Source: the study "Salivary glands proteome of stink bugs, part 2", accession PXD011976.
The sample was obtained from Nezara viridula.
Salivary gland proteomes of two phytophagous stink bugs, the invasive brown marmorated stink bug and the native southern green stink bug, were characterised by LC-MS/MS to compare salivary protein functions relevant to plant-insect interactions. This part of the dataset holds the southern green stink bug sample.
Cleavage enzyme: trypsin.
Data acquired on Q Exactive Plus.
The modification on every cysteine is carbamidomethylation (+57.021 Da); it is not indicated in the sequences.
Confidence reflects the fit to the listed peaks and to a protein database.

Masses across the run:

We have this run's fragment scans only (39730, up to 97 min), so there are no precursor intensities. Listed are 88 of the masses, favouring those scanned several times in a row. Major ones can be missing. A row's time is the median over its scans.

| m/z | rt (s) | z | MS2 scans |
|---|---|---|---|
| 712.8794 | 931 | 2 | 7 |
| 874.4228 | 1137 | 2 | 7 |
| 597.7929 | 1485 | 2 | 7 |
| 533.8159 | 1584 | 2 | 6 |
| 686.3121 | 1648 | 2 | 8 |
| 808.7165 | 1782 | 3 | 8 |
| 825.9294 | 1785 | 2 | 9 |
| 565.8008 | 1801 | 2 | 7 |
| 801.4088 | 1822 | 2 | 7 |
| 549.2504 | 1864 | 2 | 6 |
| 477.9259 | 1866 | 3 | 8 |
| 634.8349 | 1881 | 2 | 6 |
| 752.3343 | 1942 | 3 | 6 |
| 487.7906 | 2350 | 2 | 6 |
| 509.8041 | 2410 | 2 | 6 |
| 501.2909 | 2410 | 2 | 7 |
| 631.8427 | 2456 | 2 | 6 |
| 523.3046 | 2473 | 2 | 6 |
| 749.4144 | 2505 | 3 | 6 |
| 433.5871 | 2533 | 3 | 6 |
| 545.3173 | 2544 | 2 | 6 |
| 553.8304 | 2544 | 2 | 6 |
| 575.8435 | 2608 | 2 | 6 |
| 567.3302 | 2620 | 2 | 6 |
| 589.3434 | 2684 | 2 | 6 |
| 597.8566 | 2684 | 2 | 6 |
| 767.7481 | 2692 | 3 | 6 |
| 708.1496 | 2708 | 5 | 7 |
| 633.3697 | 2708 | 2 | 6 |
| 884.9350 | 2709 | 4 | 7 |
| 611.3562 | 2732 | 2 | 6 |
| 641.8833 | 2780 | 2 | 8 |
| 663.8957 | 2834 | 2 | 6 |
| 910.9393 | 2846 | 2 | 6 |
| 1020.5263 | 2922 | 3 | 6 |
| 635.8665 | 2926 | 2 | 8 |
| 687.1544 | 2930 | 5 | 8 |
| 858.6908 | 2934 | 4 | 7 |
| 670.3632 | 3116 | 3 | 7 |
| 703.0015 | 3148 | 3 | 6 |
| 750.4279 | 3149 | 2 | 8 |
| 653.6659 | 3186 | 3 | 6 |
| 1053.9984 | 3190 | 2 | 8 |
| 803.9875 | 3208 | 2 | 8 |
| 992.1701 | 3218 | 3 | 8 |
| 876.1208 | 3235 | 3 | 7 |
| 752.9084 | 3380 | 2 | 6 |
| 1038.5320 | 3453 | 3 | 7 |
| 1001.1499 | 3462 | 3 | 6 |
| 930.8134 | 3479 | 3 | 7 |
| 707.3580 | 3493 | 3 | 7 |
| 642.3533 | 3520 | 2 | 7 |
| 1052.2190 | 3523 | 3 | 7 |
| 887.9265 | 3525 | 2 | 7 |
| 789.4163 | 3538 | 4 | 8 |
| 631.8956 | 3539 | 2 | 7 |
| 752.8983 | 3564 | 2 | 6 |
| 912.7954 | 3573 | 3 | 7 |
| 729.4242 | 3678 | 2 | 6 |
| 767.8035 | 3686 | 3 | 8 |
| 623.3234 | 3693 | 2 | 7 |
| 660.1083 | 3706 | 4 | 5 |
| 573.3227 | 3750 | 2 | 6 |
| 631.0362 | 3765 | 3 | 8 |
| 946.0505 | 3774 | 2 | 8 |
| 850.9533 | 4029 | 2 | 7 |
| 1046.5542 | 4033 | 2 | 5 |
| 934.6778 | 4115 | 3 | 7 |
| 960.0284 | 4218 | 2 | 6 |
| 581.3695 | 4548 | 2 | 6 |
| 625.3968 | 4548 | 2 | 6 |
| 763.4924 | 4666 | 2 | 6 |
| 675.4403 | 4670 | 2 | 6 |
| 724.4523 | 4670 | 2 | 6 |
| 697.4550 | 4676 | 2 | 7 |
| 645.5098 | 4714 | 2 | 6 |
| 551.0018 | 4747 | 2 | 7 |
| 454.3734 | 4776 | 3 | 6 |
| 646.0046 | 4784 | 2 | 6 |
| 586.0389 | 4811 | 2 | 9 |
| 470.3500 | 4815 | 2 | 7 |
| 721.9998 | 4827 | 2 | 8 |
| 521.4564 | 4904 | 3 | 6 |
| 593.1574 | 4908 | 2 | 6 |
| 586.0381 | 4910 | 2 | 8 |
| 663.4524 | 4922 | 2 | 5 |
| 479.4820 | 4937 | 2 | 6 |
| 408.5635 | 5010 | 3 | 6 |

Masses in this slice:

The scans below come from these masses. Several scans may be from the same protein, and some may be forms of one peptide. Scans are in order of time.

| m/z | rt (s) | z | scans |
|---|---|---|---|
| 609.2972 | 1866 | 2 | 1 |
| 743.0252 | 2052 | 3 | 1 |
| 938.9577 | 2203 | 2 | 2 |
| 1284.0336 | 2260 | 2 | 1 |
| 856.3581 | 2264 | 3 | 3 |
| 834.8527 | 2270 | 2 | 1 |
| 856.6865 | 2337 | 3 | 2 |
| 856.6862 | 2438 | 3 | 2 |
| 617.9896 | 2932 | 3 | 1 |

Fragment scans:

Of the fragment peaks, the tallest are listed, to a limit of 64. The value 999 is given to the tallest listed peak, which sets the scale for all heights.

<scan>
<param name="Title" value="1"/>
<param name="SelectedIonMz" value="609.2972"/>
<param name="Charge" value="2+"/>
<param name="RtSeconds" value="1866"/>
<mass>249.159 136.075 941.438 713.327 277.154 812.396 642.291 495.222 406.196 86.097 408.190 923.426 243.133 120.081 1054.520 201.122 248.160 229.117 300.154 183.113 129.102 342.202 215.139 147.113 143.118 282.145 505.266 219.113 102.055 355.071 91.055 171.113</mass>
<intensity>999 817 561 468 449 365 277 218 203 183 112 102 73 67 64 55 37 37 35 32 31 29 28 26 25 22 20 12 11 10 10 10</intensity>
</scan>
Proposed sequence: YLQ[+0.9840]VAFSCTK
Confidence in the match: 99%
Assigned peaks: 249.159 a2 | 136.075 imm. Y | 941.438 y8 | 713.327 y6 | 277.154 b2 | 812.396 y7 | 642.291 y5 | 495.222 y4 | 406.196 b3 | 86.097 imm. L/I | 408.190 y3 | 923.426 y8-H2O | 243.133 int LQ[+0.9840] | 120.081 imm. F | 1054.520 y9 | 201.122 int Q[+0.9840]V-CO | 248.160 y2 | 229.117 int Q[+0.9840]V | 300.154 int Q[+0.9840]VA | 129.102 y1-H2O | 342.202 int LQ[+0.9840]V | 215.139 int LQ[+0.9840]-CO | 147.113 y1 | 143.118 int VA-CO | 505.266 b4 | 219.113 int AF | 171.113 int VA

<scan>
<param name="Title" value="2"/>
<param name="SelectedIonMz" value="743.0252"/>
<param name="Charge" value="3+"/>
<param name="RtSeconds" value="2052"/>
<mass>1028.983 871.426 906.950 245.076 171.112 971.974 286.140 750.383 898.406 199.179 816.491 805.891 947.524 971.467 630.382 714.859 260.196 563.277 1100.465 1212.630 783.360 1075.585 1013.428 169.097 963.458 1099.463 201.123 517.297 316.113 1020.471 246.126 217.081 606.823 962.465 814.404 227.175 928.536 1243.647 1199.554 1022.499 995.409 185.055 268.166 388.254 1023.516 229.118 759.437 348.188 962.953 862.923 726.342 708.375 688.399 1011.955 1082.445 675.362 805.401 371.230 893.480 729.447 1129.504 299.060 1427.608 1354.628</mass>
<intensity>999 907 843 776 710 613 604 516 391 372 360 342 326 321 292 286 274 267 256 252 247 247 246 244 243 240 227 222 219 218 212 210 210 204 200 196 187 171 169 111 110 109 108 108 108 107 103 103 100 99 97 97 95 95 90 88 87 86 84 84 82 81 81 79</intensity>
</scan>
Proposed sequence: GLDEANQATDHQMSVIEQLK
Confidence in the match: 99%
Assigned peaks: 1028.983 y18(2+) | 871.426 y15(2+) | 906.950 y16(2+) | 245.076 int DE | 171.112 b2 | 971.974 y17(2+) iso1 | 286.140 b3 | 750.383 y13(2+) | 816.491 y7 | 805.891 y14-NH3(2+) | 947.524 y8 | 971.467 y17(2+) | 630.382 y5 | 714.859 y12(2+) | 260.196 y2 | 1212.630 y10 | 1075.585 y9 | 201.123 int LD-CO | 517.297 y4 | 316.113 int DEA | 1020.471 y18-NH3(2+) | 217.081 int TD | 606.823 y10(2+) | 962.465 y17-H2O(2+) | 814.404 y14(2+) | 388.254 y3 | 229.118 int LD | 962.953 y17-NH3(2+) | 862.923 y15-NH3(2+) | 805.401 y14-H2O(2+) | 371.230 y3-NH3 | 729.447 y6

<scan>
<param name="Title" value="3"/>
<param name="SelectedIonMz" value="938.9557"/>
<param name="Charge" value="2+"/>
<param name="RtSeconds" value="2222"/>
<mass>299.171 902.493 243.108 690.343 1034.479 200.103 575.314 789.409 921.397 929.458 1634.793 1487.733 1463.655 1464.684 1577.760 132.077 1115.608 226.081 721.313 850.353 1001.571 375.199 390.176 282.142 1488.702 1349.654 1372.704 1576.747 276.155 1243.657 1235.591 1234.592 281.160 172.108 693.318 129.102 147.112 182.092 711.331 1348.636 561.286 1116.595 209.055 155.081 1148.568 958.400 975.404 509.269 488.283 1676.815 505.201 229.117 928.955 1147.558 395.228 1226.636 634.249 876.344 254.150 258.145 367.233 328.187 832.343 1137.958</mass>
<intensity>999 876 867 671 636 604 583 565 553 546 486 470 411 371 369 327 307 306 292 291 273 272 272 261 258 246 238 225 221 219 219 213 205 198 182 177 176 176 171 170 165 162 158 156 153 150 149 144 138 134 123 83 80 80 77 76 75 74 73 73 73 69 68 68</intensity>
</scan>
Proposed sequence: NQFDEQNVLVDSLNNK
Confidence in the match: 99%
Assigned peaks: 902.493 y8 | 243.108 b2 | 690.343 y6 | 575.314 y5 | 789.409 y7 | 1634.793 y14 | 1487.733 y13 | 1115.608 y10 | 226.081 b2-NH3 | 1001.571 y9 | 375.199 y3 | 390.176 b3 | 1372.704 y12 | 1243.657 y11 | 129.102 y1-H2O | 147.112 y1 | 958.400 b8-NH3 | 975.404 b8 | 488.283 y4 | 505.201 b4 | 1226.636 y11-NH3 | 634.249 b5 | 876.344 b7 | 328.187 int LVD

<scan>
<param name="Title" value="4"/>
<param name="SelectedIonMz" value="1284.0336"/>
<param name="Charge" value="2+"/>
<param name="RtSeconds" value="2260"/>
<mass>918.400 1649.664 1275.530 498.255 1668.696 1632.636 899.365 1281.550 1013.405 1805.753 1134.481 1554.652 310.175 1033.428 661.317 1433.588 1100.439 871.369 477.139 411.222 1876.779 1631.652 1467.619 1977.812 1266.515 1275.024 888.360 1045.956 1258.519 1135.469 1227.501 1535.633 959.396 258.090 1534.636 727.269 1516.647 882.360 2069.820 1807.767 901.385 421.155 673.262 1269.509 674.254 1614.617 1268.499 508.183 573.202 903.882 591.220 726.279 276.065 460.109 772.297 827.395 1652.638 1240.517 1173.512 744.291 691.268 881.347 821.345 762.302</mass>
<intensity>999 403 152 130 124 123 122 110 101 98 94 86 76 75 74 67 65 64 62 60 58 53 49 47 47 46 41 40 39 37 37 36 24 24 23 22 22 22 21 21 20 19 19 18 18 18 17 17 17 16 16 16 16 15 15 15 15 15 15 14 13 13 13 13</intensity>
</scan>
Proposed sequence: NSCDLTAHNSWFTDPCYSTYK
Confidence in the match: 99%
Assigned peaks: 918.400 y7 | 1649.664 b14 | 498.255 y4 | 1668.696 y13 | 1632.636 b14-NH3 | 899.365 b8 | 1281.550 y10 | 1013.405 b9 | 1805.753 y14 | 1134.481 y9 | 1554.652 y12 | 310.175 y2 | 1033.428 y8 | 661.317 y5 | 1433.588 b12 | 1100.439 b10 | 871.369 a8 | 477.139 b4 | 411.222 y3 | 1876.779 y15 | 1631.652 b14-H2O | 1467.619 y11 | 1275.024 precursor-H2O(2+) | 1045.956 y17(2+) | 1535.633 b13 iso1 | 258.090 int PC | 1534.636 b13 | 2069.820 b17 | 421.155 int PCY | 673.262 b6-H2O | 1269.509 b11-H2O iso1 | 1268.499 b11-H2O | 508.183 int PCYS | 573.202 b5-NH3 | 276.065 int CD | 460.109 b4-NH3 | 772.297 int PCYSTY | 744.291 b7-H2O | 691.268 b6 | 881.347 b8-H2O | 821.345 y6 | 762.302 b7

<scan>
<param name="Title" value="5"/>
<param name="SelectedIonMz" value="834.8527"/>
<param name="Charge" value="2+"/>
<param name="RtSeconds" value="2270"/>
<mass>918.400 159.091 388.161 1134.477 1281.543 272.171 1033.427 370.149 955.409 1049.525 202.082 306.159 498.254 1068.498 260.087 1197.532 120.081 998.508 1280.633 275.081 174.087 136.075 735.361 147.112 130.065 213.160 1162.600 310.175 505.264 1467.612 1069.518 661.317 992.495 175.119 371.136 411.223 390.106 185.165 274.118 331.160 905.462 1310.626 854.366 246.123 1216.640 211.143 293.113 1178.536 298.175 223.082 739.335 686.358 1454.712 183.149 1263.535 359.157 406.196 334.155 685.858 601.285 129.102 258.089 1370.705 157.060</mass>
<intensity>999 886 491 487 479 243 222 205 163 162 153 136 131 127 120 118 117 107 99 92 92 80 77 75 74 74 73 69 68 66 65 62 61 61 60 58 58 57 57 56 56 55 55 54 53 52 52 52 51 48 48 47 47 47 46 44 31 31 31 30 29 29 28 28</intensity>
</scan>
Relative to scan 4, this peptide measures about 898.36 Da lighter. Shared peaks include scan 4's y3, y4, y5, y7, y8, y9, y10 and y11. Shifted by that mass: scan 4's b10 to 202.082 (b2 here).
Proposed sequence: NSWFTDPCYSTYK
Confidence in the match: 99%
Assigned peaks: 918.400 y7 | 159.091 imm. W | 388.161 b3 | 1134.477 y9 | 1281.543 y10 | 1033.427 y8 | 370.149 b3-H2O | 202.082 b2 | 306.159 int WF-CO | 498.254 y4 | 120.081 imm. F | 174.087 a2 | 136.075 imm. Y | 147.112 y1 | 310.175 y2 | 1467.612 y11 | 661.317 y5 | 371.136 b3-NH3 | 411.223 y3 | 274.118 int SW | 246.123 int SW-CO | 1263.535 y10-H2O | 334.155 int WF | 129.102 y1-H2O | 258.089 int PC

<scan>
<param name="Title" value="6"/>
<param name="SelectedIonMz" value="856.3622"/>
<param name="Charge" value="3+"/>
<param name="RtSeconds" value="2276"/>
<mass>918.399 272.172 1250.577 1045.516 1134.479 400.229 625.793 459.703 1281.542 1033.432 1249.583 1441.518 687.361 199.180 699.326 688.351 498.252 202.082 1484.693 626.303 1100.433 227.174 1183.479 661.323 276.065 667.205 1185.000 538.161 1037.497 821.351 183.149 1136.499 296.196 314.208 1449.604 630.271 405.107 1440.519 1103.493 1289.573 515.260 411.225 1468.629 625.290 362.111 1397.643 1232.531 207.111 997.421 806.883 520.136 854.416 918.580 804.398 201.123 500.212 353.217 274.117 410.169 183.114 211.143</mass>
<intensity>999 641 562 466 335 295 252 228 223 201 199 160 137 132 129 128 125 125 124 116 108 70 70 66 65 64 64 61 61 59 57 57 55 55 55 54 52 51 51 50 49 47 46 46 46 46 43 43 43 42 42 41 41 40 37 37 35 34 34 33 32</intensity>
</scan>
Same neutral mass as scan 4, at another charge and at about the same time. Recurring here: that scan's y3, y4, y5, y6, y7, y8, y9 and y10.
Proposed sequence: NSCDLTAHNSWFTDPCYSTYK
Confidence in the match: 99%
Assigned peaks: 918.399 y7 | 1134.479 y9 | 459.703 y7(2+) | 1281.542 y10 | 1033.432 y8 | 498.252 y4 | 202.082 b2 | 1100.433 b10 | 1183.479 y19(2+) | 661.323 y5 | 821.351 y6 | 1449.604 y11-H2O | 1103.493 y18(2+) | 411.225 y3 | 362.111 b3

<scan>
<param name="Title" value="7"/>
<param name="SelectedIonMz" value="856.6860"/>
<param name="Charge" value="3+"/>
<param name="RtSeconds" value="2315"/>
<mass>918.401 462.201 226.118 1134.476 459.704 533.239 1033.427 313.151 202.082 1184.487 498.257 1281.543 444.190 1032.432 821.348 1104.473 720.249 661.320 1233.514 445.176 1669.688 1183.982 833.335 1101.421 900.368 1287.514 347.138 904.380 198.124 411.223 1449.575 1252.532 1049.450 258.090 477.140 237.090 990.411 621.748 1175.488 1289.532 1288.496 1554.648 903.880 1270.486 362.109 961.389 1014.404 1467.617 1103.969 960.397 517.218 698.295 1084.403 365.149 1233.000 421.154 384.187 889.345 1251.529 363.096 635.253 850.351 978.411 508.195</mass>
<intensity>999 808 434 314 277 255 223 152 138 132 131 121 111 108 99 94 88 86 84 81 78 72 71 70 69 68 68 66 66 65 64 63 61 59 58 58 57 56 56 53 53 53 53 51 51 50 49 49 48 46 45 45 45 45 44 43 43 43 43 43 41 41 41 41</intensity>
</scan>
Against scan 6, the neutral mass is about 0.97 Da heavier. The peaks in common include scan 6's y4, y5, y6, y7, y7(2+), y8, y9 and y10. Shifted by that mass, divided by the ion's charge: scan 6's b10 to 1101.421, y18(2+) to 1103.969, y19(2+) to 1183.982.
Proposed sequence: NSCDLTAHN[+0.9840]SWFTDPCYSTYK
Confidence in the match: 98%
Assigned peaks: 918.401 y7 | 1134.476 y9 | 459.704 y7(2+) | 1033.427 y8 | 202.082 b2 | 1184.487 y19(2+) iso1 | 498.257 y4 | 1281.543 y10 | 821.348 y6 | 1104.473 y18(2+) iso1 | 661.320 y5 | 1669.688 y13 | 1183.982 y19(2+) | 1101.421 b10 | 1287.514 b11 | 904.380 y14(2+) iso1 | 411.223 y3 | 258.090 int PC | 477.140 b4 | 1175.488 y19-NH3(2+) | 1554.648 y12 | 903.880 y14(2+) | 1270.486 b11-NH3 | 362.109 b3 | 1014.404 b9 | 1467.617 y11 | 1103.969 y18(2+) | 517.218 y8(2+) | 1084.403 b10-NH3 | 421.154 int PCY | 363.096 int SCD | 635.253 b11-H2O(2+)

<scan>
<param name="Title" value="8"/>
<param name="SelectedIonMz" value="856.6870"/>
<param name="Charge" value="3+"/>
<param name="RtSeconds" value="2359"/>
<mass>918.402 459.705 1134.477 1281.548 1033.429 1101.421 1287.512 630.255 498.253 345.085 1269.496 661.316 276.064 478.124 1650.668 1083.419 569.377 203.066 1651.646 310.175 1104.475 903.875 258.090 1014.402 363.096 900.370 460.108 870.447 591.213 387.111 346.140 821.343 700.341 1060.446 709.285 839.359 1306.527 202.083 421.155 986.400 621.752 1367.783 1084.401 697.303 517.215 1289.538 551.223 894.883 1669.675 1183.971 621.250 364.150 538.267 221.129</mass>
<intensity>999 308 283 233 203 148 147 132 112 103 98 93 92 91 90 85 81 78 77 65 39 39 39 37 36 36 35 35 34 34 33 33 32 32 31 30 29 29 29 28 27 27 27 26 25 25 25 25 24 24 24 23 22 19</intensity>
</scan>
Same precursor as scan 7. A modification may sit on another residue here, which would move the fragments between the two sites. Recurring here: scan 7's y5, y6, y7, y7(2+), y8, y8(2+), y9 and y10.
Proposed sequence: N[+0.9840]SCDLTAHNSWFTDPCYSTYK
Confidence in the match: 99%
Assigned peaks: 918.402 y7 | 459.705 y7(2+) | 1134.477 y9 | 1281.548 y10 | 1033.429 y8 | 1101.421 b10 | 1287.512 b11 | 498.253 y4 | 345.085 b3-H2O | 1269.496 b11-H2O | 661.316 y5 | 276.064 int CD | 478.124 b4 | 1650.668 b14 | 1083.419 b10-H2O | 203.066 b2 | 1651.646 y13-NH3 | 310.175 y2 | 258.090 int PC | 1014.402 b9 | 363.096 b3 | 460.108 b4-H2O | 591.213 b5 | 346.140 int FTD-H2O | 821.343 y6 | 709.285 b12-NH3(2+) | 202.083 int NS | 421.155 int PCY | 986.400 a9 | 1084.401 b10-NH3 | 517.215 y8(2+) | 551.223 b10(2+) | 894.883 y14-NH3(2+) | 364.150 int FTD

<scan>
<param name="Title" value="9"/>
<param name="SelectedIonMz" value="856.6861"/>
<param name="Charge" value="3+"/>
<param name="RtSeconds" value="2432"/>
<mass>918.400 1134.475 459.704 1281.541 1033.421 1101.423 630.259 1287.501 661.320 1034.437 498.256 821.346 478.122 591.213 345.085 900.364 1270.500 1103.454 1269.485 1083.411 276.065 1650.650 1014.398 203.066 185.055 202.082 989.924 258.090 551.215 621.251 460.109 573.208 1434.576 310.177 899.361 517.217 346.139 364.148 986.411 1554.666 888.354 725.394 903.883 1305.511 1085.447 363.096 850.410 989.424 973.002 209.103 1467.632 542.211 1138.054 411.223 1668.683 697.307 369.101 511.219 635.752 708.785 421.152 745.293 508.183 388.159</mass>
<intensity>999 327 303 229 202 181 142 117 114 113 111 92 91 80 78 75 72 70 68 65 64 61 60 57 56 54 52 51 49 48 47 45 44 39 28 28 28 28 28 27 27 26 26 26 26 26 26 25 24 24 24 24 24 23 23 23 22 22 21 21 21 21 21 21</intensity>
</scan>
Same precursor as scan 7, but 2 min later. A modification may sit on another residue here, which would move the fragments between the two sites. Shared peaks include that scan's y7, y7(2+), y8, y8(2+), y9, y10, y11 and y12.
Proposed sequence: N[+0.9840]SCDLTAHNSWFTDPCYSTYK
Confidence in the match: 99%
Assigned peaks: 918.400 y7 | 1134.475 y9 | 459.704 y7(2+) | 1281.541 y10 | 1033.421 y8 | 1101.423 b10 | 1287.501 b11 | 661.320 y5 | 498.256 y4 | 821.346 y6 | 478.122 b4 | 591.213 b5 | 345.085 b3-H2O | 1269.485 b11-H2O | 1083.411 b10-H2O | 276.065 int CD | 1650.650 b14 | 1014.398 b9 | 203.066 b2 | 185.055 b2-H2O | 202.082 int NS | 989.924 y16(2+) iso1 | 258.090 int PC | 551.215 b10(2+) | 460.109 b4-H2O | 1434.576 b12 | 310.177 y2 | 517.217 y8(2+) | 346.139 int FTD-H2O | 364.148 int FTD | 1554.666 y12 | 363.096 b3 | 989.424 y16(2+) | 209.103 int AH | 1467.632 y11 | 542.211 b10-H2O(2+) | 411.223 y3 | 1668.683 y13 | 708.785 b12-H2O(2+) | 421.152 int PCY | 508.183 int PCYS | 388.159 int NSW

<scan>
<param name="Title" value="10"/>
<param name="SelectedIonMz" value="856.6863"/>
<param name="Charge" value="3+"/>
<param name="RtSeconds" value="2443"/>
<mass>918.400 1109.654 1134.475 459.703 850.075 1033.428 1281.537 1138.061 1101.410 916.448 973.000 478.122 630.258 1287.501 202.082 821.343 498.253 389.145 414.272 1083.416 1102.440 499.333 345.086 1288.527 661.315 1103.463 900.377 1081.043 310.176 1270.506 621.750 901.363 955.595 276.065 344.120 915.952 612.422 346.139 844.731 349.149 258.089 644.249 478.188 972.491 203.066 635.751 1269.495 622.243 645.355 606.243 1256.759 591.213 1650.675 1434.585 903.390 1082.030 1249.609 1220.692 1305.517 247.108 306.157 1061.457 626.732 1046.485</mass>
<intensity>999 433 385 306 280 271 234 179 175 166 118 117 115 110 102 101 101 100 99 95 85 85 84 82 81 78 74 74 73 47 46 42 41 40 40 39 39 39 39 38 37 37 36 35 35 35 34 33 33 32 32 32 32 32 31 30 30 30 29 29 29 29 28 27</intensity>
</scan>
The same precursor as scan 9 and at about the same time. Recurring here: that scan's y4, y5, y6, y7, y7(2+), y8, y9 and y10.
Proposed sequence: N[+0.9840]SCDLTAHNSWFTDPCYSTYK
Confidence in the match: 98%
Assigned peaks: 918.400 y7 | 1134.475 y9 | 459.703 y7(2+) | 1033.428 y8 | 1281.537 y10 | 1101.410 b10 | 478.122 b4 | 1287.501 b11 | 202.082 int NS | 821.343 y6 | 498.253 y4 | 389.145 int CDL | 1083.416 b10-H2O | 345.086 b3-H2O | 661.315 y5 | 1103.463 y18(2+) | 900.377 y7-H2O | 310.176 y2 | 1270.506 b11-H2O iso1 | 901.363 y7-NH3 | 276.065 int CD | 258.089 int PC | 644.249 b11(2+) | 203.066 b2 | 635.751 b11-NH3(2+) | 1269.495 b11-H2O | 591.213 b5 | 1650.675 b14 | 1434.585 b12 | 903.390 y14(2+)

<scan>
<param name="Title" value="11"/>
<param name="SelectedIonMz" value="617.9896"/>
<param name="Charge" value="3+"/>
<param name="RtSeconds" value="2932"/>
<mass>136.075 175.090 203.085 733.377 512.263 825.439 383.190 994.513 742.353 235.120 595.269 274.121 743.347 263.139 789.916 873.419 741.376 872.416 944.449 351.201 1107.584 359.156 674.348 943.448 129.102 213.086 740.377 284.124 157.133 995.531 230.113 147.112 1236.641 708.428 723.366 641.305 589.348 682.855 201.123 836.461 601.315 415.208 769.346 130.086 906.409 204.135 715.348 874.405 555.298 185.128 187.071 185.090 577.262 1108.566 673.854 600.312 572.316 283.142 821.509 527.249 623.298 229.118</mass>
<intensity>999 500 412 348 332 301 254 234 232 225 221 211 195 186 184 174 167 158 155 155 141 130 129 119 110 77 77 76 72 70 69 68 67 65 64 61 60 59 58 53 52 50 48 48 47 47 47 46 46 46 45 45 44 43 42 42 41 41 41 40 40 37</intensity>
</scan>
Proposed sequence: AMAITQEISALKEDFGK
Confidence in the match: 99%
Assigned peaks: 175.090 a2 | 203.085 b2 | 733.377 y13(2+) | 825.439 y15(2+) | 994.513 y9 | 595.269 y5 | 274.121 b3 | 789.916 y14(2+) | 351.201 y3 | 1107.584 y10 | 359.156 int TQE | 674.348 y12-NH3(2+) | 129.102 y1-H2O | 157.133 int AI-CO | 230.113 int TQ | 147.112 y1 | 1236.641 y11 | 723.366 y6 | 682.855 y12(2+) | 201.123 int IS | 130.086 y1-NH3 | 204.135 y2 | 185.128 int AI | 577.262 y5-H2O | 673.854 y12-H2O(2+)

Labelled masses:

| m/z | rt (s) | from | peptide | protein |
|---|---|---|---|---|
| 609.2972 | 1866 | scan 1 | YLQ[+0.9840]VAFSCTK | SUEL-type lectin domain-containing protein (A0A9P0EDJ1) |
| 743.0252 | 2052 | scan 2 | GLDEANQATDHQMSVIEQLK | Protein lava lamp-like (A0A9P0HDU5) |
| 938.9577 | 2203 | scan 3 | NQFDEQNVLVDSLNNK | Protein lava lamp-like (A0A9P0HDU5) |
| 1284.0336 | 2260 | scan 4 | NSCDLTAHNSWFTDPCYSTYK | SUEL-type lectin domain-containing protein (A0A9P0EDJ1) |
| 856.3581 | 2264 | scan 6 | NSCDLTAHNSWFTDPCYSTYK | SUEL-type lectin domain-containing protein (A0A9P0EDJ1) |
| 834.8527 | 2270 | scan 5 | NSWFTDPCYSTYK | SUEL-type lectin domain-containing protein (A0A9P0EDJ1) |
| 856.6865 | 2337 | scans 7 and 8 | N[+0.9840]SCDLTAHNSWFTDPCYSTYK | SUEL-type lectin domain-containing protein (A0A9P0EDJ1) |
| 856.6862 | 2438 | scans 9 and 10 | N[+0.9840]SCDLTAHNSWFTDPCYSTYK | SUEL-type lectin domain-containing protein (A0A9P0EDJ1) |
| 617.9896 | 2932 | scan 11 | AMAITQEISALKEDFGK | Protein lava lamp-like (A0A9P0HDU5) |

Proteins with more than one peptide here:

- Scans 1, 4, 5, 6, 7, 8, 9 and 10: 3 peptides of SUEL-type lectin domain-containing protein (NEZAVI_LOCUS4999, A0A9P0EDJ1). These scans cover residues 100-130 of its 130 residues.
- Scans 2, 3 and 11: 3 peptides of Protein lava lamp-like (NEZAVI_LOCUS9771, A0A9P0HDU5). These scans cover residues 175-191, 351-370 and 417-432 of its 2197 residues.